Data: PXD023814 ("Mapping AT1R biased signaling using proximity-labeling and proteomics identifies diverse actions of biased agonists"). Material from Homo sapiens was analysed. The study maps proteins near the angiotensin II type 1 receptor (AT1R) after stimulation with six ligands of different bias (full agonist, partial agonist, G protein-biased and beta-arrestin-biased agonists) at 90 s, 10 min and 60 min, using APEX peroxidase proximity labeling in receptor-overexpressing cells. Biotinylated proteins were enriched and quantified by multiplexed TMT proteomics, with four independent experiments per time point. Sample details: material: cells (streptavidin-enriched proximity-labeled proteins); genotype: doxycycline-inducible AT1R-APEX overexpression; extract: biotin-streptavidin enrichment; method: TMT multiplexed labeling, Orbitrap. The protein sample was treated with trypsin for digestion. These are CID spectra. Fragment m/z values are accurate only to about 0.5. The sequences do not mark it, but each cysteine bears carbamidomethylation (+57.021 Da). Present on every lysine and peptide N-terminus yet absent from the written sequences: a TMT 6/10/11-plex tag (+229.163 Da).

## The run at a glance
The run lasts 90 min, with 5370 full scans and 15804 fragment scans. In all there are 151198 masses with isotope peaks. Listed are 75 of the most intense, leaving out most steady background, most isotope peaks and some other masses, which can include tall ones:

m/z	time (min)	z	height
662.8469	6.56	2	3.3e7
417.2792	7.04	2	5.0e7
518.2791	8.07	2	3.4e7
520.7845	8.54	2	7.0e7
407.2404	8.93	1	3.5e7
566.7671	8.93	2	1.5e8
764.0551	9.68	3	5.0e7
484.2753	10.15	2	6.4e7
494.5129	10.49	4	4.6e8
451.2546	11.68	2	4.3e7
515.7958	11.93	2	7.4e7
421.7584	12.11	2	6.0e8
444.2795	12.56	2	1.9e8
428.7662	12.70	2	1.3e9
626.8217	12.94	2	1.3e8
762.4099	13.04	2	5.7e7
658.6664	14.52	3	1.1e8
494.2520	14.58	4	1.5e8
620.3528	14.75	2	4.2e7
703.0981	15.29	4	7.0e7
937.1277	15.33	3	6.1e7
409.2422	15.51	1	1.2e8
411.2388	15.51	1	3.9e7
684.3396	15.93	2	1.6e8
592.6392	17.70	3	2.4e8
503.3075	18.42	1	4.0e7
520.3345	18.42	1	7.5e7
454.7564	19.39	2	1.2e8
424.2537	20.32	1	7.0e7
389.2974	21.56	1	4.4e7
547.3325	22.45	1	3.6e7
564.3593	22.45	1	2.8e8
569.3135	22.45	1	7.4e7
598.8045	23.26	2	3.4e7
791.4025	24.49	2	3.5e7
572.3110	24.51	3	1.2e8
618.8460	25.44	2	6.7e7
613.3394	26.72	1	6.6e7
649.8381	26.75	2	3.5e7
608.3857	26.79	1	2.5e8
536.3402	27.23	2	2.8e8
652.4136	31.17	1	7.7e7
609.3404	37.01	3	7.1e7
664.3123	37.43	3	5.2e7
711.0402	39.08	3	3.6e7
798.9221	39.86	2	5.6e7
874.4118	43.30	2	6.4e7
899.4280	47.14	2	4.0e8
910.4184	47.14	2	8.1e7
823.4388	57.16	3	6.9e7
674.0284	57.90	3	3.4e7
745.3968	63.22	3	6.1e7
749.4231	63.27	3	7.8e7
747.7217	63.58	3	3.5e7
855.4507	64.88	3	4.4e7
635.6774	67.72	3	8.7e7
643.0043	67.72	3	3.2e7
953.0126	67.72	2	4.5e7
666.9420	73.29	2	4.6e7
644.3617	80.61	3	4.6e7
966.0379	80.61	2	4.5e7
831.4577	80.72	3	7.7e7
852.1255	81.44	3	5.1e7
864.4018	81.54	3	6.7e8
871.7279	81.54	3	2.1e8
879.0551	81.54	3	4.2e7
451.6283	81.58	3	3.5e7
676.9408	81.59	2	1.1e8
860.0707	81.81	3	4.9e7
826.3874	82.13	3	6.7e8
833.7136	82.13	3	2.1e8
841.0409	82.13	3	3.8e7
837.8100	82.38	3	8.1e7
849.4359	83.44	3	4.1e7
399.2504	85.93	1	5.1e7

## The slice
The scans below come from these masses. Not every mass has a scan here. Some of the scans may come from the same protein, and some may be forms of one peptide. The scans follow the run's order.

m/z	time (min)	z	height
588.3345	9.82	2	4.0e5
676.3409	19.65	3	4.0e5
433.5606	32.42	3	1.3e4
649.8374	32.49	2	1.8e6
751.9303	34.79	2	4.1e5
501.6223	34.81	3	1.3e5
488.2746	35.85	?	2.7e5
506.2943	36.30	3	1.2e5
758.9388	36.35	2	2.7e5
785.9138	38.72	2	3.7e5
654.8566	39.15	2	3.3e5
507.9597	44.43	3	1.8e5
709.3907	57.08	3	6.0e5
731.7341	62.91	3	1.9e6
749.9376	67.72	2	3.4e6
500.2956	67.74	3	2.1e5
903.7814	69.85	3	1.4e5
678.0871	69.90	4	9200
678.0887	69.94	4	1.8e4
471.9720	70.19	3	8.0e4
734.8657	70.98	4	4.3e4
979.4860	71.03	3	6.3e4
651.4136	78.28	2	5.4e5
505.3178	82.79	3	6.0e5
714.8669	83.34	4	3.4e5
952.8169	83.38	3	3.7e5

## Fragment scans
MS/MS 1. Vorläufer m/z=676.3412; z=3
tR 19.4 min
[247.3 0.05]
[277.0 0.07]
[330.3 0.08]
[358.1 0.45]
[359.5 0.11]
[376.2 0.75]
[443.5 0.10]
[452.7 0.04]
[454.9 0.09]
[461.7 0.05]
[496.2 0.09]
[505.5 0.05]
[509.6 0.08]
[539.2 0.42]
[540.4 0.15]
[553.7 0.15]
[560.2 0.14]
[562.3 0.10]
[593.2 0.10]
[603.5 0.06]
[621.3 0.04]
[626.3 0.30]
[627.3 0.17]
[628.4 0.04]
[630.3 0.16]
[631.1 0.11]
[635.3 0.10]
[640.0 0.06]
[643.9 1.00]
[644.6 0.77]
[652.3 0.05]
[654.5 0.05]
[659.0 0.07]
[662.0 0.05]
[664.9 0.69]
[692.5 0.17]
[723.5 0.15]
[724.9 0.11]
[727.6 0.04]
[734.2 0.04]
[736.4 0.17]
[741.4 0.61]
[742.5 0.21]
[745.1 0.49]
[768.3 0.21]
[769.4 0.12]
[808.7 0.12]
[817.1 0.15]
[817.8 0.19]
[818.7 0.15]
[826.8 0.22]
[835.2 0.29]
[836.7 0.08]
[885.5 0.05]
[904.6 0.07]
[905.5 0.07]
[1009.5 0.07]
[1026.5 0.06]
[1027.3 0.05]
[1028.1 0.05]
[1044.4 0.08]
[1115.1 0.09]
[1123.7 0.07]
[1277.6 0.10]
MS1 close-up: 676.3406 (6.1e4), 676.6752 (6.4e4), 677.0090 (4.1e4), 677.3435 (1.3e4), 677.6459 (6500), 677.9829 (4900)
Proposed sequence: QPPSEGPSNYDSYK
Confidence: very high
Peak labels:
[247.3 0.05] ?
[277.0 0.07] ?
[330.3 0.08] ?
[358.1 0.45] b1
[359.5 0.11] ?
[376.2 0.75] y1
[443.5 0.10] ?
[452.7 0.04] ?
[454.9 0.09] ?
[461.7 0.05] b7++
[496.2 0.09] b8-H2O++
[505.5 0.05] ?
[509.6 0.08] y6++
[539.2 0.42] y2
[540.4 0.15] y2 iso1
[553.7 0.15] ?
[560.2 0.14] ?
[562.3 0.10] b9++
[593.2 0.10] y8-NH3++ or y8-H2O++
[603.5 0.06] ?
[621.3 0.04] ?
[626.3 0.30] y3
[627.3 0.17] ?
[628.4 0.04] ?
[630.3 0.16] y9++
[631.1 0.11] ?
[635.3 0.10] ?
[640.0 0.06] ?
[643.9 1.00] b10++
[644.6 0.77] ?
[652.3 0.05] ?
[654.5 0.05] ?
[659.0 0.07] ?
[662.0 0.05] ?
[664.9 0.69] ?
[692.5 0.17] b11-H2O++
[723.5 0.15] ?
[724.9 0.11] ?
[727.6 0.04] ?
[734.2 0.04] ?
[736.4 0.17] ?
[741.4 0.61] y4
[742.5 0.21] y4 iso1
[745.1 0.49] b12++
[768.3 0.21] b5
[769.4 0.12] b5 iso1
[808.7 0.12] ?
[817.1 0.15] ?
[817.8 0.19] ?
[818.7 0.15] ?
[826.8 0.22] ?
[835.2 0.29] y13++
[836.7 0.08] ?
[885.5 0.05] ?
[904.6 0.07] ?
[905.5 0.07] b7-NH3
[1009.5 0.07] b8
[1026.5 0.06] ?
[1027.3 0.05] ?
[1028.1 0.05] ?
[1044.4 0.08] ?
[1115.1 0.09] ?
[1123.7 0.07] ?
[1277.6 0.10] ?

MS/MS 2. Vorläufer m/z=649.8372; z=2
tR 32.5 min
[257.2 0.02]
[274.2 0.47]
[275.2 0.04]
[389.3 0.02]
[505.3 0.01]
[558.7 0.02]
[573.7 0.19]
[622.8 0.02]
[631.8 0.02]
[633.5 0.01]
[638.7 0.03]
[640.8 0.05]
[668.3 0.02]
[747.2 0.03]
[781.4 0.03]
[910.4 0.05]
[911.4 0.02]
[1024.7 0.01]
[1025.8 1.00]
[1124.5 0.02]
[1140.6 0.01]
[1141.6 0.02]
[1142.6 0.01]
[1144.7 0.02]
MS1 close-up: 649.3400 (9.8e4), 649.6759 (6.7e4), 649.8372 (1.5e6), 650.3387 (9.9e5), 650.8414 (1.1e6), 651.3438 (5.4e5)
Proposed sequence: GMSYLEDVR
Confidence: very high
Peak labels:
[257.2 0.02] y2-NH3
[274.2 0.47] y2
[275.2 0.04] ?
[389.3 0.02] y3
[505.3 0.01] b3
[558.7 0.02] ?
[573.7 0.19] ?
[622.8 0.02] ?
[631.8 0.02] ?
[633.5 0.01] ?
[638.7 0.03] ?
[640.8 0.05] prec-H2O++
[668.3 0.02] b4
[747.2 0.03] ?
[781.4 0.03] b5
[910.4 0.05] b6
[911.4 0.02] b6 iso1
[1024.7 0.01] ?
[1025.8 1.00] ?
[1124.5 0.02] b8
[1140.6 0.01] ?
[1141.6 0.02] ?
[1142.6 0.01] ?
[1144.7 0.02] ?

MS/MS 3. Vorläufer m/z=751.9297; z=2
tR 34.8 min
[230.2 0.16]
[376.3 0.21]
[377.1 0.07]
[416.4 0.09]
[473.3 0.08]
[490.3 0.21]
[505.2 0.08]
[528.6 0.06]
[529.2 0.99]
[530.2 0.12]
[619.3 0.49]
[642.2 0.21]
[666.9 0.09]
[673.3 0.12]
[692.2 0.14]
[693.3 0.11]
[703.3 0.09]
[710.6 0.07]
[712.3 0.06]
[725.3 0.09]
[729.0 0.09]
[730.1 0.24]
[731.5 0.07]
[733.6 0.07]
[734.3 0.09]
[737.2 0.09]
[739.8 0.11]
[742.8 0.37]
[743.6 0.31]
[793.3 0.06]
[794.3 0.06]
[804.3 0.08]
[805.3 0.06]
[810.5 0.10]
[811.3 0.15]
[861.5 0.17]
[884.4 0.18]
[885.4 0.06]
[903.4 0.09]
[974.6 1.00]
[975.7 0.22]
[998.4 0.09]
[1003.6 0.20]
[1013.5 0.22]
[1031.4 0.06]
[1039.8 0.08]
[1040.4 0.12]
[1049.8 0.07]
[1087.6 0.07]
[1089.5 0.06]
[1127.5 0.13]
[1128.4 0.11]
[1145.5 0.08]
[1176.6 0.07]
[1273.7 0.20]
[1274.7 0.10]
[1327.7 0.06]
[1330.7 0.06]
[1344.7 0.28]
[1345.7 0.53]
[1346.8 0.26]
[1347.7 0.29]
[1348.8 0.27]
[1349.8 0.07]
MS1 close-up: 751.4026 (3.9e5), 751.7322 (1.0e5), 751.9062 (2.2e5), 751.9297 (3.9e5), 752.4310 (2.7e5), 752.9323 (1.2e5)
Proposed sequence: PSDLLEENK
Confidence: very high
Peak labels:
[230.2 0.16] ?
[376.3 0.21] y1
[377.1 0.07] y1 iso1
[416.4 0.09] ?
[473.3 0.08] y2-NH3
[490.3 0.21] y2
[505.2 0.08] ?
[528.6 0.06] ?
[529.2 0.99] b3
[530.2 0.12] b3 iso1
[619.3 0.49] y3
[642.2 0.21] b4
[666.9 0.09] ?
[673.3 0.12] ?
[692.2 0.14] ?
[693.3 0.11] ?
[703.3 0.09] ?
[710.6 0.07] ?
[712.3 0.06] ?
[725.3 0.09] ?
[729.0 0.09] ?
[730.1 0.24] ?
[731.5 0.07] y4-NH3
[733.6 0.07] ?
[734.3 0.09] ?
[737.2 0.09] ?
[739.8 0.11] ?
[742.8 0.37] prec-H2O++
[743.6 0.31] ?
[793.3 0.06] ?
[794.3 0.06] ?
[804.3 0.08] ?
[805.3 0.06] ?
[810.5 0.10] ?
[811.3 0.15] ?
[861.5 0.17] y5
[884.4 0.18] b6
[885.4 0.06] b6 iso1
[903.4 0.09] ?
[974.6 1.00] y6
[975.7 0.22] y6 iso1
[998.4 0.09] ?
[1003.6 0.20] ?
[1013.5 0.22] b7
[1031.4 0.06] ?
[1039.8 0.08] ?
[1040.4 0.12] ?
[1049.8 0.07] ?
[1087.6 0.07] ?
[1089.5 0.06] y7
[1127.5 0.13] b8
[1128.4 0.11] b8 iso1
[1145.5 0.08] ?
[1176.6 0.07] y8
[1273.7 0.20] ?
[1274.7 0.10] ?
[1327.7 0.06] ?
[1330.7 0.06] ?
[1344.7 0.28] ?
[1345.7 0.53] ?
[1346.8 0.26] ?
[1347.7 0.29] ?
[1348.8 0.27] ?
[1349.8 0.07] ?

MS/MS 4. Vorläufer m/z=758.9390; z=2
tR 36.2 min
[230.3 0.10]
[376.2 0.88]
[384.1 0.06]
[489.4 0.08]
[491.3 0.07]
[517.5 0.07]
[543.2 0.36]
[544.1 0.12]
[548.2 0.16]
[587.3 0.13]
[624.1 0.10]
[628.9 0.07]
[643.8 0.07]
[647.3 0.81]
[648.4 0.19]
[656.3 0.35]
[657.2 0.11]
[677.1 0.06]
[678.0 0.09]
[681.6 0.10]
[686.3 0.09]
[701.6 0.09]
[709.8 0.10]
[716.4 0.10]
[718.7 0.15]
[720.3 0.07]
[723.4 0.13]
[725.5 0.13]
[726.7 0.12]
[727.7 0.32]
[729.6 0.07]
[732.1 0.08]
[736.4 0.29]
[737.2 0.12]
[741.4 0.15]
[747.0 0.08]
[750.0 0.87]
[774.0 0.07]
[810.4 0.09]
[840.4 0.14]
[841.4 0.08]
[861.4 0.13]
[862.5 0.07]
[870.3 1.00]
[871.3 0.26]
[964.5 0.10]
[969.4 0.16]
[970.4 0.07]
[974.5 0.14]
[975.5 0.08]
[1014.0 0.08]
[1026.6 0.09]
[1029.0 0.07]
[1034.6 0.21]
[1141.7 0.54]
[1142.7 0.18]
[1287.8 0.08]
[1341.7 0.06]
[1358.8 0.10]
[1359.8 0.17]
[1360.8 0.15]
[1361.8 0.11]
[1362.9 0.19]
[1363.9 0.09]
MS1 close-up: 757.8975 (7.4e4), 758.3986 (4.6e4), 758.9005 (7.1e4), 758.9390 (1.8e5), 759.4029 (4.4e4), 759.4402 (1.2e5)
Proposed sequence: PSEIVDVGDK
Confidence: very high
Peak labels:
[230.3 0.10] ?
[376.2 0.88] y1
[384.1 0.06] ?
[489.4 0.08] ?
[491.3 0.07] y2
[517.5 0.07] ?
[543.2 0.36] b3
[544.1 0.12] b3 iso1
[548.2 0.16] y3
[587.3 0.13] ?
[624.1 0.10] ?
[628.9 0.07] ?
[643.8 0.07] ?
[647.3 0.81] y4
[648.4 0.19] y4 iso1
[656.3 0.35] b4
[657.2 0.11] b4 iso1
[677.1 0.06] ?
[678.0 0.09] ?
[681.6 0.10] ?
[686.3 0.09] ?
[701.6 0.09] ?
[709.8 0.10] ?
[716.4 0.10] ?
[718.7 0.15] ?
[720.3 0.07] ?
[723.4 0.13] ?
[725.5 0.13] ?
[726.7 0.12] ?
[727.7 0.32] ?
[729.6 0.07] ?
[732.1 0.08] ?
[736.4 0.29] ?
[737.2 0.12] ?
[741.4 0.15] ?
[747.0 0.08] ?
[750.0 0.87] prec-H2O++
[774.0 0.07] ?
[810.4 0.09] ?
[840.4 0.14] ?
[841.4 0.08] ?
[861.4 0.13] y6
[862.5 0.07] y6 iso1
[870.3 1.00] b6
[871.3 0.26] b6 iso1
[964.5 0.10] ?
[969.4 0.16] b7
[970.4 0.07] b7 iso1
[974.5 0.14] y7
[975.5 0.08] y7 iso1
[1014.0 0.08] ?
[1026.6 0.09] b8
[1029.0 0.07] ?
[1034.6 0.21] ?
[1141.7 0.54] b9
[1142.7 0.18] b9 iso1
[1287.8 0.08] ?
[1341.7 0.06] ?
[1358.8 0.10] ?
[1359.8 0.17] ?
[1360.8 0.15] ?
[1361.8 0.11] ?
[1362.9 0.19] ?
[1363.9 0.09] ?

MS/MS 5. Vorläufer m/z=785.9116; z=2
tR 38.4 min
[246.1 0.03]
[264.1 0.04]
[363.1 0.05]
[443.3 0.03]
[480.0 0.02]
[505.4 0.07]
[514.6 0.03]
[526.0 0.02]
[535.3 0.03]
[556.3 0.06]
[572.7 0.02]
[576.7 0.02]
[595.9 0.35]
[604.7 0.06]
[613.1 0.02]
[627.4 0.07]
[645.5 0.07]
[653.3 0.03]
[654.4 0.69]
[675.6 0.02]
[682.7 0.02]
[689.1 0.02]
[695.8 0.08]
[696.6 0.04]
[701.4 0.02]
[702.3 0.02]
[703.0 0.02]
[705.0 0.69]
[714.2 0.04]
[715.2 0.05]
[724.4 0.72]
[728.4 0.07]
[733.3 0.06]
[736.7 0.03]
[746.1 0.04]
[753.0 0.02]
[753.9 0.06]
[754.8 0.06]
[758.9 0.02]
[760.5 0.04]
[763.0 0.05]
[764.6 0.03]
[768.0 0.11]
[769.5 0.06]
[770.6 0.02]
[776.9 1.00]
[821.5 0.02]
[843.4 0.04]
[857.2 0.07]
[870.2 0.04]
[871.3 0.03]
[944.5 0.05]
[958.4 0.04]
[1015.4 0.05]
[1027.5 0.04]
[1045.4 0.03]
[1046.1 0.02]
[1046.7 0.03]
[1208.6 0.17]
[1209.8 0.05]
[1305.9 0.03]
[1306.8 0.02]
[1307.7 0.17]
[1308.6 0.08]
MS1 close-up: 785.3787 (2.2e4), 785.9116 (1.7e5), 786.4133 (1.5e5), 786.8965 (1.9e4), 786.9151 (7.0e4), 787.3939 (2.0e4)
Proposed sequence: NVIATETSYVTGS
Confidence: very high
Peak labels:
[246.1 0.03] y3-H2O
[264.1 0.04] y3
[363.1 0.05] y4
[443.3 0.03] b2
[480.0 0.02] ?
[505.4 0.07] ?
[514.6 0.03] ?
[526.0 0.02] ?
[535.3 0.03] ?
[556.3 0.06] b3
[572.7 0.02] ?
[576.7 0.02] ?
[595.9 0.35] ?
[604.7 0.06] ?
[613.1 0.02] ?
[627.4 0.07] b4
[645.5 0.07] ?
[653.3 0.03] ?
[654.4 0.69] ?
[675.6 0.02] ?
[682.7 0.02] ?
[689.1 0.02] ?
[695.8 0.08] ?
[696.6 0.04] ?
[701.4 0.02] ?
[702.3 0.02] ?
[703.0 0.02] ?
[705.0 0.69] ?
[714.2 0.04] y7
[715.2 0.05] ?
[724.4 0.72] ?
[728.4 0.07] b5
[733.3 0.06] ?
[736.7 0.03] ?
[746.1 0.04] ?
[753.0 0.02] ?
[753.9 0.06] ?
[754.8 0.06] ?
[758.9 0.02] ?
[760.5 0.04] ?
[763.0 0.05] ?
[764.6 0.03] ?
[768.0 0.11] ?
[769.5 0.06] ?
[770.6 0.02] ?
[776.9 1.00] prec-H2O++
[821.5 0.02] ?
[843.4 0.04] y8
[857.2 0.07] ?
[870.2 0.04] ?
[871.3 0.03] ?
[944.5 0.05] y9
[958.4 0.04] b7
[1015.4 0.05] y10
[1027.5 0.04] b8-H2O
[1045.4 0.03] b8
[1046.1 0.02] ?
[1046.7 0.03] ?
[1208.6 0.17] b9
[1209.8 0.05] ?
[1305.9 0.03] ?
[1306.8 0.02] ?
[1307.7 0.17] b10
[1308.6 0.08] b10 iso1

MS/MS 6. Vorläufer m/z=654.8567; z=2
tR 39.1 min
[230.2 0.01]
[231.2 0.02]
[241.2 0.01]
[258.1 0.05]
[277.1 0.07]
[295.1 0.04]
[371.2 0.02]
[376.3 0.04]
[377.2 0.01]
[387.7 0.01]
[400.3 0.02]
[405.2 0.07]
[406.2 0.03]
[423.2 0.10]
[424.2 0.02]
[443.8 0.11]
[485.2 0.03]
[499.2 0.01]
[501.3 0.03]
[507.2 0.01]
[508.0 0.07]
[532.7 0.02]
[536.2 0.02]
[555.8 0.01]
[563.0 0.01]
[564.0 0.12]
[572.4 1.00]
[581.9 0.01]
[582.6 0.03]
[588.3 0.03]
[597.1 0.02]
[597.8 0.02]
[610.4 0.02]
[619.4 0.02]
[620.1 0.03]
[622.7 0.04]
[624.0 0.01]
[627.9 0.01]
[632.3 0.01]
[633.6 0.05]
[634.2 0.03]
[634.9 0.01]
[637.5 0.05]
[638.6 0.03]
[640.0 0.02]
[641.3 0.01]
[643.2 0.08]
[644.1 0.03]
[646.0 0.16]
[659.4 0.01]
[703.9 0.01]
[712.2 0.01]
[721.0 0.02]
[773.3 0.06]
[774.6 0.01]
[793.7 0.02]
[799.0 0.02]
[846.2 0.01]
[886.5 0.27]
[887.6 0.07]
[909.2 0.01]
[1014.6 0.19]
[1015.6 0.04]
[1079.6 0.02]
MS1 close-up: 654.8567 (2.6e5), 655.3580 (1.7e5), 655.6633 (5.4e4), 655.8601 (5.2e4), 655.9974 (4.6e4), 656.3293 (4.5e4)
Proposed sequence: AVTSANIQEF
Confidence: very high
Peak labels:
[230.2 0.01] ?
[231.2 0.02] ?
[241.2 0.01] ?
[258.1 0.05] ?
[277.1 0.07] y2-H2O
[295.1 0.04] y2
[371.2 0.02] ?
[376.3 0.04] ?
[377.2 0.01] ?
[387.7 0.01] ?
[400.3 0.02] b2
[405.2 0.07] y3-H2O
[406.2 0.03] ?
[423.2 0.10] y3
[424.2 0.02] y3 iso1
[443.8 0.11] ?
[485.2 0.03] ?
[499.2 0.01] ?
[501.3 0.03] b3
[507.2 0.01] ?
[508.0 0.07] ?
[532.7 0.02] ?
[536.2 0.02] ?
[555.8 0.01] ?
[563.0 0.01] ?
[564.0 0.12] ?
[572.4 1.00] ?
[581.9 0.01] ?
[582.6 0.03] ?
[588.3 0.03] b4
[597.1 0.02] ?
[597.8 0.02] ?
[610.4 0.02] ?
[619.4 0.02] ?
[620.1 0.03] ?
[622.7 0.04] ?
[624.0 0.01] ?
[627.9 0.01] ?
[632.3 0.01] ?
[633.6 0.05] ?
[634.2 0.03] ?
[634.9 0.01] ?
[637.5 0.05] ?
[638.6 0.03] ?
[640.0 0.02] ?
[641.3 0.01] ?
[643.2 0.08] ?
[644.1 0.03] ?
[646.0 0.16] prec-H2O++
[659.4 0.01] ?
[703.9 0.01] ?
[712.2 0.01] ?
[721.0 0.02] ?
[773.3 0.06] b6
[774.6 0.01] ?
[793.7 0.02] ?
[799.0 0.02] ?
[846.2 0.01] ?
[886.5 0.27] b7
[887.6 0.07] b7 iso1
[909.2 0.01] ?
[1014.6 0.19] b8
[1015.6 0.04] b8 iso1
[1079.6 0.02] ?

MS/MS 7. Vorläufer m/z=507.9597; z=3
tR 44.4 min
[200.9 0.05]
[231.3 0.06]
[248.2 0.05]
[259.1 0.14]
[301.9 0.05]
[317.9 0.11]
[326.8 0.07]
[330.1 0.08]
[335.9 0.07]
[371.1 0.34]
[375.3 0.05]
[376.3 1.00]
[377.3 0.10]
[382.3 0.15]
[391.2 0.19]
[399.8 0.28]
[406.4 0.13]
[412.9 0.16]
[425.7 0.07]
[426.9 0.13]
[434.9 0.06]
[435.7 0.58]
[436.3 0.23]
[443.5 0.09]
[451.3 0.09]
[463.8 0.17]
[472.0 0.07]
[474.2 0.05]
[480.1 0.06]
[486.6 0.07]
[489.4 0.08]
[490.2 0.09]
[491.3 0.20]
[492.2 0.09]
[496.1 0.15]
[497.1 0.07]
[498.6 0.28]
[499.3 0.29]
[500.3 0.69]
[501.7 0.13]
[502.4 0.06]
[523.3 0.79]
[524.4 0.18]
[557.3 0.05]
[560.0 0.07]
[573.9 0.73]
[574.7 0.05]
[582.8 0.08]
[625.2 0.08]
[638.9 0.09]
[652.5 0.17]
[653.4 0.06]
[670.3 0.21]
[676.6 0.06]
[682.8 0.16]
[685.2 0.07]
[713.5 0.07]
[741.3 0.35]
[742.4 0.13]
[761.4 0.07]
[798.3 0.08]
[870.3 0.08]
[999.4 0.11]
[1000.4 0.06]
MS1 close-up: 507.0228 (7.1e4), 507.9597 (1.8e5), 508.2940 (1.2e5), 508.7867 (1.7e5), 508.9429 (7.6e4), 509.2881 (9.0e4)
Proposed sequence: TPELAEEFK
Confidence: very high
Peak labels:
[200.9 0.05] ?
[231.3 0.06] ?
[248.2 0.05] ?
[259.1 0.14] ?
[301.9 0.05] ?
[317.9 0.11] ?
[326.8 0.07] ?
[330.1 0.08] ?
[335.9 0.07] b4++
[371.1 0.34] b5++
[375.3 0.05] ?
[376.3 1.00] y1
[377.3 0.10] y1 iso1
[382.3 0.15] y4-H2O++
[391.2 0.19] y4++
[399.8 0.28] ?
[406.4 0.13] ?
[412.9 0.16] ?
[425.7 0.07] ?
[426.9 0.13] y5++ or b6-H2O++
[434.9 0.06] ?
[435.7 0.58] b6++
[436.3 0.23] ?
[443.5 0.09] ?
[451.3 0.09] ?
[463.8 0.17] ?
[472.0 0.07] ?
[474.2 0.05] y6-H2O++
[480.1 0.06] ?
[486.6 0.07] ?
[489.4 0.08] ?
[490.2 0.09] ?
[491.3 0.20] b7-H2O++
[492.2 0.09] ?
[496.1 0.15] ?
[497.1 0.07] ?
[498.6 0.28] ?
[499.3 0.29] ?
[500.3 0.69] b7++
[501.7 0.13] ?
[502.4 0.06] ?
[523.3 0.79] y2
[524.4 0.18] y2 iso1
[557.3 0.05] b3
[560.0 0.07] ?
[573.9 0.73] b8++
[574.7 0.05] ?
[582.8 0.08] ?
[625.2 0.08] ?
[638.9 0.09] ?
[652.5 0.17] y3
[653.4 0.06] y3 iso1
[670.3 0.21] b4
[676.6 0.06] ?
[682.8 0.16] ?
[685.2 0.07] ?
[713.5 0.07] ?
[741.3 0.35] b5
[742.4 0.13] b5 iso1
[761.4 0.07] ?
[798.3 0.08] ?
[870.3 0.08] b6
[999.4 0.11] b7
[1000.4 0.06] b7 iso1

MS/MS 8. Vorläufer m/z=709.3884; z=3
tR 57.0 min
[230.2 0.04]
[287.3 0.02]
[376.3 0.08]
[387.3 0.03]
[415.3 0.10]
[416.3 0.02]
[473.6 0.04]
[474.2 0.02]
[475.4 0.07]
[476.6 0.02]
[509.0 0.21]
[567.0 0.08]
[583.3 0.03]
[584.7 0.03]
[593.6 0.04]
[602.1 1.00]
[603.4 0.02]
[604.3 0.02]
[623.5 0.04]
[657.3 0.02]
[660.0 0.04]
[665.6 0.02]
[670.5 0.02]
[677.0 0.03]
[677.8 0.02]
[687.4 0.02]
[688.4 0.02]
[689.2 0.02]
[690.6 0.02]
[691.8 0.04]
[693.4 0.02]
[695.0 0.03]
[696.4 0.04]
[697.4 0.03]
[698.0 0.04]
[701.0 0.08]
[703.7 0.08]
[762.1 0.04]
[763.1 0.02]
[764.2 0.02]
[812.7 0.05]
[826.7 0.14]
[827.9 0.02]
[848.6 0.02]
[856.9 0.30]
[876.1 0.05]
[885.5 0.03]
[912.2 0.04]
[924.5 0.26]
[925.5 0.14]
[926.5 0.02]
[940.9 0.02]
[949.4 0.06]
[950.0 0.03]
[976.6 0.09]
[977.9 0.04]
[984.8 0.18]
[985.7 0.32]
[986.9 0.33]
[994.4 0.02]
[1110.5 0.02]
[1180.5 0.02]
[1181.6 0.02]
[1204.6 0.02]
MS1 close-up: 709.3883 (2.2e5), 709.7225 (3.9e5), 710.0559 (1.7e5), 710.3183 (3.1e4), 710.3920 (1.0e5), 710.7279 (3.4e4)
Proposed sequence: GQPAIIDGELYNEVK + a sodium ion in place of a proton (+21.982 Da) (site open)
Confidence: high
Peak labels:
[230.2 0.04] ?
[287.3 0.02] b1
[376.3 0.08] y1
[387.3 0.03] a2
[415.3 0.10] b2
[416.3 0.02] b2 iso1
[473.6 0.04] ?
[474.2 0.02] ?
[475.4 0.07] y2
[476.6 0.02] ?
[509.0 0.21] ?
[567.0 0.08] b9++
[583.3 0.03] b4
[584.7 0.03] ?
[593.6 0.04] ?
[602.1 1.00] y8++
[603.4 0.02] ?
[604.3 0.02] ?
[623.5 0.04] b10++
[657.3 0.02] ?
[660.0 0.04] ?
[665.6 0.02] ?
[670.5 0.02] ?
[677.0 0.03] ?
[677.8 0.02] ?
[687.4 0.02] ?
[688.4 0.02] ?
[689.2 0.02] ?
[690.6 0.02] ?
[691.8 0.04] ?
[693.4 0.02] ?
[695.0 0.03] ?
[696.4 0.04] b5
[697.4 0.03] ?
[698.0 0.04] ?
[701.0 0.08] ?
[703.7 0.08] ?
[762.1 0.04] ?
[763.1 0.02] ?
[764.2 0.02] ?
[812.7 0.05] ?
[826.7 0.14] b13++
[827.9 0.02] ?
[848.6 0.02] ?
[856.9 0.30] y13++
[876.1 0.05] b14++
[885.5 0.03] ?
[912.2 0.04] ?
[924.5 0.26] b7
[925.5 0.14] b7 iso1
[926.5 0.02] ?
[940.9 0.02] ?
[949.4 0.06] ?
[950.0 0.03] ?
[976.6 0.09] y6-H2O
[977.9 0.04] ?
[984.8 0.18] ?
[985.7 0.32] ?
[986.9 0.33] ?
[994.4 0.02] ?
[1110.5 0.02] ?
[1180.5 0.02] ?
[1181.6 0.02] ?
[1204.6 0.02] ?

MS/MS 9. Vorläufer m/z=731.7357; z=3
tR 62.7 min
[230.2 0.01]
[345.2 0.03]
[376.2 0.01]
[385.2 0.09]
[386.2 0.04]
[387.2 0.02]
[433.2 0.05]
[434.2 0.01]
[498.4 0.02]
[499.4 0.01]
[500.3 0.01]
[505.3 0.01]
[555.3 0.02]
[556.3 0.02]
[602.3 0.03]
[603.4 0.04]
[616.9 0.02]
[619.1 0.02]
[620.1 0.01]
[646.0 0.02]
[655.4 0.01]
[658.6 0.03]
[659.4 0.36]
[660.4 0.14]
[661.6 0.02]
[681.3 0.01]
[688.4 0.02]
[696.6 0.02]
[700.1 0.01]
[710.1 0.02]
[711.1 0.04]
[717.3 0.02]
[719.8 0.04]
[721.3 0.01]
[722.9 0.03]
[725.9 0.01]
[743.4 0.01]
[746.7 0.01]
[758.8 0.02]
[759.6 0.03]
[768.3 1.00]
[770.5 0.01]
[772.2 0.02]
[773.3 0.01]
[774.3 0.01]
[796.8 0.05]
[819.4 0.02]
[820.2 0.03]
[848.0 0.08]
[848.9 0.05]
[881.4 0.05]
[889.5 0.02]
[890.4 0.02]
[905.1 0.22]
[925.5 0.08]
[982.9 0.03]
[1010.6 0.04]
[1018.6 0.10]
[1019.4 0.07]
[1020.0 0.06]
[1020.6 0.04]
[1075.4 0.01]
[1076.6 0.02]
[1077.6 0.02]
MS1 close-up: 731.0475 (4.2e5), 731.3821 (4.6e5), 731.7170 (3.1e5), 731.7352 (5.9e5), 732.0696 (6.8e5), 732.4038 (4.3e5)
Proposed sequence: no peptide assigned

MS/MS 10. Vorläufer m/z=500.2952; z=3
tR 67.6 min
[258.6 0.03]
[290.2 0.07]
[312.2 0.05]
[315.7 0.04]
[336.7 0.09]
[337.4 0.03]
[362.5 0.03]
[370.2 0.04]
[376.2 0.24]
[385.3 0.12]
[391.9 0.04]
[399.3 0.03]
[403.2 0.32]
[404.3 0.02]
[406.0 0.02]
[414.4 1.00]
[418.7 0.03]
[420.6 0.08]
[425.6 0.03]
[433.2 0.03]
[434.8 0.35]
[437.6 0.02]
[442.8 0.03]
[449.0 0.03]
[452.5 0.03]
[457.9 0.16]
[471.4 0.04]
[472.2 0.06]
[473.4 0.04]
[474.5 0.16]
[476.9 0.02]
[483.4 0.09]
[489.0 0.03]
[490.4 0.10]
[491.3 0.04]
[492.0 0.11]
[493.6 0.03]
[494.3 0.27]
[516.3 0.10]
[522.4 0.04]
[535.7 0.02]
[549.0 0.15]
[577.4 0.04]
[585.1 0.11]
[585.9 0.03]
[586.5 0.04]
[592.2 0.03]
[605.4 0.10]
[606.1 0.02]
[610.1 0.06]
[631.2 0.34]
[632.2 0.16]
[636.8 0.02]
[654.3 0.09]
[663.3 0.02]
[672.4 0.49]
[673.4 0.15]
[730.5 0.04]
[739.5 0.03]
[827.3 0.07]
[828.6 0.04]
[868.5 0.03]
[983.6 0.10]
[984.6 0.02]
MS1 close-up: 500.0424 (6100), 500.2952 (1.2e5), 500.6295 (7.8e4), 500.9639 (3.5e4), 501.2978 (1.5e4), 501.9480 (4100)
Proposed sequence: EILSPVDIIDR
Confidence: very high
Peak labels:
[258.6 0.03] ?
[290.2 0.07] y2
[312.2 0.05] ?
[315.7 0.04] ?
[336.7 0.09] b4++
[337.4 0.03] ?
[362.5 0.03] ?
[370.2 0.04] ?
[376.2 0.24] b5-H2O++
[385.3 0.12] b5++ or y3-H2O
[391.9 0.04] ?
[399.3 0.03] ?
[403.2 0.32] y3
[404.3 0.02] y3 iso1
[406.0 0.02] ?
[414.4 1.00] y7++
[418.7 0.03] ?
[420.6 0.08] ?
[425.6 0.03] ?
[433.2 0.03] ?
[434.8 0.35] b6++
[437.6 0.02] ?
[442.8 0.03] ?
[449.0 0.03] ?
[452.5 0.03] ?
[457.9 0.16] y8++
[471.4 0.04] ?
[472.2 0.06] b2
[473.4 0.04] ?
[474.5 0.16] ?
[476.9 0.02] ?
[483.4 0.09] b7-H2O++
[489.0 0.03] ?
[490.4 0.10] ?
[491.3 0.04] ?
[492.0 0.11] ?
[493.6 0.03] ?
[494.3 0.27] prec-H2O+++
[516.3 0.10] y4
[522.4 0.04] ?
[535.7 0.02] ?
[549.0 0.15] b8++
[577.4 0.04] ?
[585.1 0.11] b3
[585.9 0.03] ?
[586.5 0.04] ?
[592.2 0.03] ?
[605.4 0.10] b9++
[606.1 0.02] ?
[610.1 0.06] ?
[631.2 0.34] y5
[632.2 0.16] y5 iso1
[636.8 0.02] ?
[654.3 0.09] b4-H2O or b10-H2O++
[663.3 0.02] ?
[672.4 0.49] b4
[673.4 0.15] b4 iso1
[730.5 0.04] y6
[739.5 0.03] ?
[827.3 0.07] y7
[828.6 0.04] ?
[868.5 0.03] b6
[983.6 0.10] b7
[984.6 0.02] b7 iso1

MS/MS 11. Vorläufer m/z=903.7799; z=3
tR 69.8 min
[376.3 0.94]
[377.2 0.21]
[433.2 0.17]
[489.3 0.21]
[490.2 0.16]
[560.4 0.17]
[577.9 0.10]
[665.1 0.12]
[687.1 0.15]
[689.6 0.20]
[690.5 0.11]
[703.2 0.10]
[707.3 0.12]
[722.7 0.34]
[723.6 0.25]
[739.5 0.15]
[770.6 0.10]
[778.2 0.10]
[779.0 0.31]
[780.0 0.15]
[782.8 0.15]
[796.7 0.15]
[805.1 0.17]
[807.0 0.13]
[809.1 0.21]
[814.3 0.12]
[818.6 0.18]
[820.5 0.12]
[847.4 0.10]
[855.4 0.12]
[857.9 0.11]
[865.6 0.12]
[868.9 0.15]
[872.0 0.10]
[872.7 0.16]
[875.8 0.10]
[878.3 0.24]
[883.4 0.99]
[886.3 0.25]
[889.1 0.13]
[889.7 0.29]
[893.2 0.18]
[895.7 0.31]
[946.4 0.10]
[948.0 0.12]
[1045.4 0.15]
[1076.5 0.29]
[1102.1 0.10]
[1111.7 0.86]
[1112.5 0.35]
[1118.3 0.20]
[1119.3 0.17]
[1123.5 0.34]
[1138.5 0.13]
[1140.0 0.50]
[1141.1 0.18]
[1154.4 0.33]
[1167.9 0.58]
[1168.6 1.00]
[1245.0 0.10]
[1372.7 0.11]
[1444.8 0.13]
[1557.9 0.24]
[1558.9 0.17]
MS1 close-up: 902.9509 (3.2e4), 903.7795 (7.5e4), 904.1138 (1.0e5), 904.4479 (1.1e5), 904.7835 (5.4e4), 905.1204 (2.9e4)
Proposed sequence: AYGNLGDCYEALGDYEEAIK
Confidence: high
Peak labels:
[376.3 0.94] y1
[377.2 0.21] y1 iso1
[433.2 0.17] ?
[489.3 0.21] y2
[490.2 0.16] ?
[560.4 0.17] y3
[577.9 0.10] ?
[665.1 0.12] ?
[687.1 0.15] b10++
[689.6 0.20] y4
[690.5 0.11] y4 iso1
[703.2 0.10] ?
[707.3 0.12] ?
[722.7 0.34] b11++
[723.6 0.25] ?
[739.5 0.15] ?
[770.6 0.10] ?
[778.2 0.10] ?
[779.0 0.31] b12++
[780.0 0.15] ?
[782.8 0.15] ?
[796.7 0.15] ?
[805.1 0.17] ?
[807.0 0.13] ?
[809.1 0.21] ?
[814.3 0.12] ?
[818.6 0.18] y5
[820.5 0.12] ?
[847.4 0.10] ?
[855.4 0.12] ?
[857.9 0.11] ?
[865.6 0.12] ?
[868.9 0.15] ?
[872.0 0.10] ?
[872.7 0.16] ?
[875.8 0.10] ?
[878.3 0.24] ?
[883.4 0.99] ?
[886.3 0.25] ?
[889.1 0.13] ?
[889.7 0.29] ?
[893.2 0.18] ?
[895.7 0.31] y13++
[946.4 0.10] b15++
[948.0 0.12] ?
[1045.4 0.15] ?
[1076.5 0.29] ?
[1102.1 0.10] b18-H2O++
[1111.7 0.86] ?
[1112.5 0.35] ?
[1118.3 0.20] ?
[1119.3 0.17] ?
[1123.5 0.34] y18++
[1138.5 0.13] ?
[1140.0 0.50] ?
[1141.1 0.18] ?
[1154.4 0.33] ?
[1167.9 0.58] b19++
[1168.6 1.00] ?
[1245.0 0.10] ?
[1372.7 0.11] b10
[1444.8 0.13] ?
[1557.9 0.24] ?
[1558.9 0.17] ?

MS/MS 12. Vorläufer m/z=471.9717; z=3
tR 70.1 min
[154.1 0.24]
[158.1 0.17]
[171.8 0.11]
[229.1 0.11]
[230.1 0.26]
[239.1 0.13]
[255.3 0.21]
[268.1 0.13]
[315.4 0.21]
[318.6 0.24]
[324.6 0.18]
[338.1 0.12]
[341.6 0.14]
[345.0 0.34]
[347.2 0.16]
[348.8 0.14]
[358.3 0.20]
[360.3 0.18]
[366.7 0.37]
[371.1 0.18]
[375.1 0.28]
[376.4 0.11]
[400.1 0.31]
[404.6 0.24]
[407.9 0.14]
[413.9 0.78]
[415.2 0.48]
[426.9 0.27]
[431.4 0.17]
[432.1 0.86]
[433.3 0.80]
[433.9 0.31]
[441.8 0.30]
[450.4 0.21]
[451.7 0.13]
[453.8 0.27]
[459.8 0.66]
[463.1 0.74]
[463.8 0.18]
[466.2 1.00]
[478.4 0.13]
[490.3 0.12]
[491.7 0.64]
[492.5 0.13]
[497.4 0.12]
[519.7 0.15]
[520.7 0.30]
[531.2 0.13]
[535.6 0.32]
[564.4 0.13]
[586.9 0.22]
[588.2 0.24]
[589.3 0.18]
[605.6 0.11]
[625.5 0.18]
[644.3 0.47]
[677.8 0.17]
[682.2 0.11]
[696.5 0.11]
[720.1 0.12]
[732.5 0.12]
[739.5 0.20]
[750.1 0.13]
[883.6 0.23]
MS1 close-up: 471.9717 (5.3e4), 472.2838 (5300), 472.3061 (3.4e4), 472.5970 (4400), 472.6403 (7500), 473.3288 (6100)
Proposed sequence: LLLLGSGVGTVR
Confidence: very high
Peak labels:
[154.1 0.24] ?
[158.1 0.17] ?
[171.8 0.11] ?
[229.1 0.11] ?
[230.1 0.26] ?
[239.1 0.13] ?
[255.3 0.21] ?
[268.1 0.13] ?
[315.4 0.21] ?
[318.6 0.24] ?
[324.6 0.18] ?
[338.1 0.12] y7++
[341.6 0.14] ?
[345.0 0.34] ?
[347.2 0.16] ?
[348.8 0.14] ?
[358.3 0.20] ?
[360.3 0.18] ?
[366.7 0.37] y8++
[371.1 0.18] ?
[375.1 0.28] y3
[376.4 0.11] ?
[400.1 0.31] ?
[404.6 0.24] ?
[407.9 0.14] ?
[413.9 0.78] b6++
[415.2 0.48] ?
[426.9 0.27] ?
[431.4 0.17] ?
[432.1 0.86] y4
[433.3 0.80] ?
[433.9 0.31] ?
[441.8 0.30] ?
[450.4 0.21] ?
[451.7 0.13] ?
[453.8 0.27] ?
[459.8 0.66] ?
[463.1 0.74] ?
[463.8 0.18] ?
[466.2 1.00] prec-H2O+++
[478.4 0.13] ?
[490.3 0.12] ?
[491.7 0.64] b8++
[492.5 0.13] ?
[497.4 0.12] ?
[519.7 0.15] ?
[520.7 0.30] b9++
[531.2 0.13] y5
[535.6 0.32] ?
[564.4 0.13] ?
[586.9 0.22] ?
[588.2 0.24] y6
[589.3 0.18] ?
[605.6 0.11] ?
[625.5 0.18] ?
[644.3 0.47] ?
[677.8 0.17] ?
[682.2 0.11] b4
[696.5 0.11] ?
[720.1 0.12] ?
[732.5 0.12] y8
[739.5 0.20] b5
[750.1 0.13] ?
[883.6 0.23] b7

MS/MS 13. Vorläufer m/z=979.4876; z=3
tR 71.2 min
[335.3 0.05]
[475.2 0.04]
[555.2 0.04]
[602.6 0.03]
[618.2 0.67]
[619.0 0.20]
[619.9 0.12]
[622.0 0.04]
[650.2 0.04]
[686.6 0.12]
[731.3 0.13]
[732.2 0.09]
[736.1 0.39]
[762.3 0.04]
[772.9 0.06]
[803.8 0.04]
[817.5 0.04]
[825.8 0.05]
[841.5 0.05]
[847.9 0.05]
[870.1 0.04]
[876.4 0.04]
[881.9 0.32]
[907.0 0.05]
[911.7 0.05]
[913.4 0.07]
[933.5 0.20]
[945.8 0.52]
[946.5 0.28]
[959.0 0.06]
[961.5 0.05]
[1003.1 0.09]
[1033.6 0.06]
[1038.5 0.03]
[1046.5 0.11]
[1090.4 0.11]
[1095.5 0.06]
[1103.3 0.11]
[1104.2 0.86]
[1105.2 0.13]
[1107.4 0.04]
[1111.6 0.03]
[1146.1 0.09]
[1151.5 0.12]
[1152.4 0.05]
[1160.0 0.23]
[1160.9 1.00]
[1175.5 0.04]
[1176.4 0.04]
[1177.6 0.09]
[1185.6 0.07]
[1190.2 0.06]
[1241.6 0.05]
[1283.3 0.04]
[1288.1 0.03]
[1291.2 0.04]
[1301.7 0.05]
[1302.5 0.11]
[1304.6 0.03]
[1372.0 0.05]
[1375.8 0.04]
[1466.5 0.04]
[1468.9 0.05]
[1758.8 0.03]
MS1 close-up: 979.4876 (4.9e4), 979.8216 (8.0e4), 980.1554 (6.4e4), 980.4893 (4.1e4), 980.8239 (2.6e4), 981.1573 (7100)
Proposed sequence: ALGYHTQELEVYQELSDLPGECR
Confidence: very high
Peak labels:
[335.3 0.05] y2
[475.2 0.04] ?
[555.2 0.04] ?
[602.6 0.03] ?
[618.2 0.67] y5
[619.0 0.20] y5 iso1
[619.9 0.12] ?
[622.0 0.04] b9++
[650.2 0.04] ?
[686.6 0.12] b10++
[731.3 0.13] y6
[732.2 0.09] ?
[736.1 0.39] b11++
[762.3 0.04] ?
[772.9 0.06] ?
[803.8 0.04] ?
[817.5 0.04] b12++
[825.8 0.05] ?
[841.5 0.05] ?
[847.9 0.05] y14++
[870.1 0.04] ?
[876.4 0.04] ?
[881.9 0.32] b13++
[907.0 0.05] ?
[911.7 0.05] ?
[913.4 0.07] ?
[933.5 0.20] y8
[945.8 0.52] b14++
[946.5 0.28] ?
[959.0 0.06] ?
[961.5 0.05] ?
[1003.1 0.09] ?
[1033.6 0.06] ?
[1038.5 0.03] ?
[1046.5 0.11] y9
[1090.4 0.11] ?
[1095.5 0.06] ?
[1103.3 0.11] b17++
[1104.2 0.86] ?
[1105.2 0.13] ?
[1107.4 0.04] ?
[1111.6 0.03] b8-H2O
[1146.1 0.09] ?
[1151.5 0.12] ?
[1152.4 0.05] ?
[1160.0 0.23] b18++
[1160.9 1.00] ?
[1175.5 0.04] y10
[1176.4 0.04] ?
[1177.6 0.09] ?
[1185.6 0.07] ?
[1190.2 0.06] ?
[1241.6 0.05] ?
[1283.3 0.04] ?
[1288.1 0.03] ?
[1291.2 0.04] ?
[1301.7 0.05] b21++
[1302.5 0.11] ?
[1304.6 0.03] ?
[1372.0 0.05] ?
[1375.8 0.04] ?
[1466.5 0.04] y12
[1468.9 0.05] ?
[1758.8 0.03] ?

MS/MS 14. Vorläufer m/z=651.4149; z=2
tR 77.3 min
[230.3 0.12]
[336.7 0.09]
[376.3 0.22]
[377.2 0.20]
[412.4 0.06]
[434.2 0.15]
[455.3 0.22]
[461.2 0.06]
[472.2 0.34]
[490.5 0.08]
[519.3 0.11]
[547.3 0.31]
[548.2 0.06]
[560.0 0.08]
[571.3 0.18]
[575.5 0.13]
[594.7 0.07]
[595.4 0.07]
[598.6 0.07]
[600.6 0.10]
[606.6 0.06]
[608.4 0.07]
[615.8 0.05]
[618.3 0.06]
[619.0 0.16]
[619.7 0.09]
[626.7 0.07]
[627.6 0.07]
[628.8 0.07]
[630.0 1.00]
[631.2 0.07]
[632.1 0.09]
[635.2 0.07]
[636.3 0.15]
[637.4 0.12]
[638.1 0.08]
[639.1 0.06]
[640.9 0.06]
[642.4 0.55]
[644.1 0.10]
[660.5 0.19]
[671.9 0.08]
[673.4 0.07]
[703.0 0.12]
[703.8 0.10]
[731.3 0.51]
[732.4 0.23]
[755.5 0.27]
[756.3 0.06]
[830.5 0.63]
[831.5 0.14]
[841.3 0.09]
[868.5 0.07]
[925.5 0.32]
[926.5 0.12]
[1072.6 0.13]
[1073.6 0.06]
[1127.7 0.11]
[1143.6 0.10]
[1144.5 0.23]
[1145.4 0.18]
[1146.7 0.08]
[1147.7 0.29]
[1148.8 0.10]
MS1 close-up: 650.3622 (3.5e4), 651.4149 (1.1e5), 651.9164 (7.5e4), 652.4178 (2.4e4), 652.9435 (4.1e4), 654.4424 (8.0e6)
Proposed sequence: FGLLAVPSIR
Confidence: very high
Peak labels:
[230.3 0.12] ?
[336.7 0.09] ?
[376.3 0.22] ?
[377.2 0.20] b1
[412.4 0.06] ?
[434.2 0.15] b2
[455.3 0.22] ?
[461.2 0.06] ?
[472.2 0.34] y4
[490.5 0.08] ?
[519.3 0.11] a3
[547.3 0.31] b3
[548.2 0.06] b3 iso1
[560.0 0.08] ?
[571.3 0.18] y5
[575.5 0.13] ?
[594.7 0.07] ?
[595.4 0.07] ?
[598.6 0.07] ?
[600.6 0.10] ?
[606.6 0.06] ?
[608.4 0.07] ?
[615.8 0.05] ?
[618.3 0.06] ?
[619.0 0.16] ?
[619.7 0.09] ?
[626.7 0.07] ?
[627.6 0.07] ?
[628.8 0.07] ?
[630.0 1.00] ?
[631.2 0.07] ?
[632.1 0.09] ?
[635.2 0.07] ?
[636.3 0.15] ?
[637.4 0.12] ?
[638.1 0.08] ?
[639.1 0.06] ?
[640.9 0.06] ?
[642.4 0.55] ?
[644.1 0.10] ?
[660.5 0.19] b4
[671.9 0.08] ?
[673.4 0.07] ?
[703.0 0.12] ?
[703.8 0.10] ?
[731.3 0.51] b5
[732.4 0.23] b5 iso1
[755.5 0.27] y7
[756.3 0.06] y7 iso1
[830.5 0.63] b6
[831.5 0.14] b6 iso1
[841.3 0.09] ?
[868.5 0.07] y8
[925.5 0.32] y9
[926.5 0.12] y9 iso1
[1072.6 0.13] ?
[1073.6 0.06] ?
[1127.7 0.11] b9
[1143.6 0.10] ?
[1144.5 0.23] ?
[1145.4 0.18] ?
[1146.7 0.08] ?
[1147.7 0.29] ?
[1148.8 0.10] ?

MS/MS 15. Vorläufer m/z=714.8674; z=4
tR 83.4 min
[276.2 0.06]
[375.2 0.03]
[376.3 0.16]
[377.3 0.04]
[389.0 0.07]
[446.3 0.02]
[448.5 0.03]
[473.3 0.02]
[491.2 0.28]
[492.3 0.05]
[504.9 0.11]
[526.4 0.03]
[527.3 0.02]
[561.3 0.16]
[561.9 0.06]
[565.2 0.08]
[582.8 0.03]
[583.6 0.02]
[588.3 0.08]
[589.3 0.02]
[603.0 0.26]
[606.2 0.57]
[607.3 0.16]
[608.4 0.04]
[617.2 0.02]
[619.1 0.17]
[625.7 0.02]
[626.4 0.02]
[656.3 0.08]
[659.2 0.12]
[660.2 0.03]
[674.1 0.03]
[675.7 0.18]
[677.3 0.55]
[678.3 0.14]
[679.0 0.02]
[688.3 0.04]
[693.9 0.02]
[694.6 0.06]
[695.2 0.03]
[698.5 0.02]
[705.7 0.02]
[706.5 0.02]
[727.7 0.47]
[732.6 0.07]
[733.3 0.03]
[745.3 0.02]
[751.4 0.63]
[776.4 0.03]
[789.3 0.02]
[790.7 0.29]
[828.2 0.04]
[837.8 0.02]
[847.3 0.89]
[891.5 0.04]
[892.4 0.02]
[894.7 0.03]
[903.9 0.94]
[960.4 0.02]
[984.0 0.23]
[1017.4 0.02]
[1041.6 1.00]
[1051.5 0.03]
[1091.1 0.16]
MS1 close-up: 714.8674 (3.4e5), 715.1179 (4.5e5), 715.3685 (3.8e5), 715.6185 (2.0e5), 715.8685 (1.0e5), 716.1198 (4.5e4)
Proposed sequence: LEHGDGGILDLDDILCDVADDK
Confidence: very high
Peak labels:
[276.2 0.06] ?
[375.2 0.03] ?
[376.3 0.16] y1
[377.3 0.04] y1 iso1
[389.0 0.07] ?
[446.3 0.02] y6++
[448.5 0.03] ?
[473.3 0.02] ?
[491.2 0.28] y2
[492.3 0.05] y2 iso1
[504.9 0.11] b8++
[526.4 0.03] y7++
[527.3 0.02] ?
[561.3 0.16] b9++
[561.9 0.06] ?
[565.2 0.08] ?
[582.8 0.03] y8++
[583.6 0.02] ?
[588.3 0.08] y3-H2O
[589.3 0.02] y3-H2O iso1
[603.0 0.26] ?
[606.2 0.57] y3
[607.3 0.16] y3 iso1
[608.4 0.04] ?
[617.2 0.02] ?
[619.1 0.17] b10++
[625.7 0.02] ?
[626.4 0.02] ?
[656.3 0.08] ?
[659.2 0.12] y4-H2O
[660.2 0.03] ?
[674.1 0.03] ?
[675.7 0.18] b11++
[677.3 0.55] y4
[678.3 0.14] y4 iso1
[679.0 0.02] ?
[688.3 0.04] ?
[693.9 0.02] ?
[694.6 0.06] ?
[695.2 0.03] ?
[698.5 0.02] ?
[705.7 0.02] ?
[706.5 0.02] ?
[727.7 0.47] ?
[732.6 0.07] ?
[733.3 0.03] ?
[745.3 0.02] ?
[751.4 0.63] ?
[776.4 0.03] y5
[789.3 0.02] ?
[790.7 0.29] b13++
[828.2 0.04] ?
[837.8 0.02] ?
[847.3 0.89] b14++
[891.5 0.04] y6
[892.4 0.02] y6 iso1
[894.7 0.03] ?
[903.9 0.94] b15++
[960.4 0.02] ?
[984.0 0.23] b16++
[1017.4 0.02] ?
[1041.6 1.00] ?
[1051.5 0.03] y7
[1091.1 0.16] ?

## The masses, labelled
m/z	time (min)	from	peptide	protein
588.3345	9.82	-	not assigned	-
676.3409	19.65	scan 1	QPPSEGPSNYDSYK	PARD3
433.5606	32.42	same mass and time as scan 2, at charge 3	GMSYLEDVR	ERBB2
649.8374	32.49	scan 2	GMSYLEDVR	ERBB2
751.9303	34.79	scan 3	PSDLLEENK	REPS1
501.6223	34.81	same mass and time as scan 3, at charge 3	PSDLLEENK	REPS1
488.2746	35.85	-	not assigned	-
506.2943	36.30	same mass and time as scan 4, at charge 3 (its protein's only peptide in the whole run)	PSEIVDVGDK	ZCCHC17 (rests on one peptide)
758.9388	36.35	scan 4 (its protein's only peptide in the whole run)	PSEIVDVGDK	ZCCHC17 (rests on one peptide)
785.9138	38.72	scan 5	NVIATETSYVTGS	DSG2
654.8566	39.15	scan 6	AVTSANIQEF	ERBB2
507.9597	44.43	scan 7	TPELAEEFK	RANBP2 (or a close relative)
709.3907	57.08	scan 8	GQPAIIDGELYNEVK plus a sodium ion in place of a proton (+21.982 Da), site not determined	NUDC
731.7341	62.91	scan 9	not assigned	-
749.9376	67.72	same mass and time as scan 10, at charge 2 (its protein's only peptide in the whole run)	EILSPVDIIDR	PLPP3 (rests on one peptide)
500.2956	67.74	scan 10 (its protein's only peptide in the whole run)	EILSPVDIIDR	PLPP3 (rests on one peptide)
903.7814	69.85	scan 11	AYGNLGDCYEALGDYEEAIK	TTC28
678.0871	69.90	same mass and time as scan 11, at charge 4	AYGNLGDCYEALGDYEEAIK	TTC28
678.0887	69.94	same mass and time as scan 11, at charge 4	AYGNLGDCYEALGDYEEAIK	TTC28
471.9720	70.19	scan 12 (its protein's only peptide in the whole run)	LLLLGSGVGTVR	WDR91 (rests on one peptide)
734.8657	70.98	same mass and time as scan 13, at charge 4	ALGYHTQELEVYQELSDLPGECR	TTC28
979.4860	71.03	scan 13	ALGYHTQELEVYQELSDLPGECR	TTC28
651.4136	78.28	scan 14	FGLLAVPSIR	TTC28
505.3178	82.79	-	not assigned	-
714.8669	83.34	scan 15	LEHGDGGILDLDDILCDVADDK	PARD3
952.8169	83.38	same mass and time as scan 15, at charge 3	LEHGDGGILDLDDILCDVADDK	PARD3

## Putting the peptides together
- Scans 1 and 15: 2 peptides of Partitioning defective 3 homolog (PARD3, Q8TEW0). These scans cover residues 51-72 and 1301-1314 of its 1356 residues.
- Scans 2 and 6: 2 peptides of Receptor tyrosine-protein kinase erbB-2 (ERBB2, P04626). These scans cover residues 355-364 and 832-840 of its 1255 residues.
- Scans 11, 13 and 14: 3 peptides of Tetratricopeptide repeat protein 28 (TTC28, Q96AY4). These scans cover residues 773-795, 879-898 and 1450-1459 of its 2481 residues.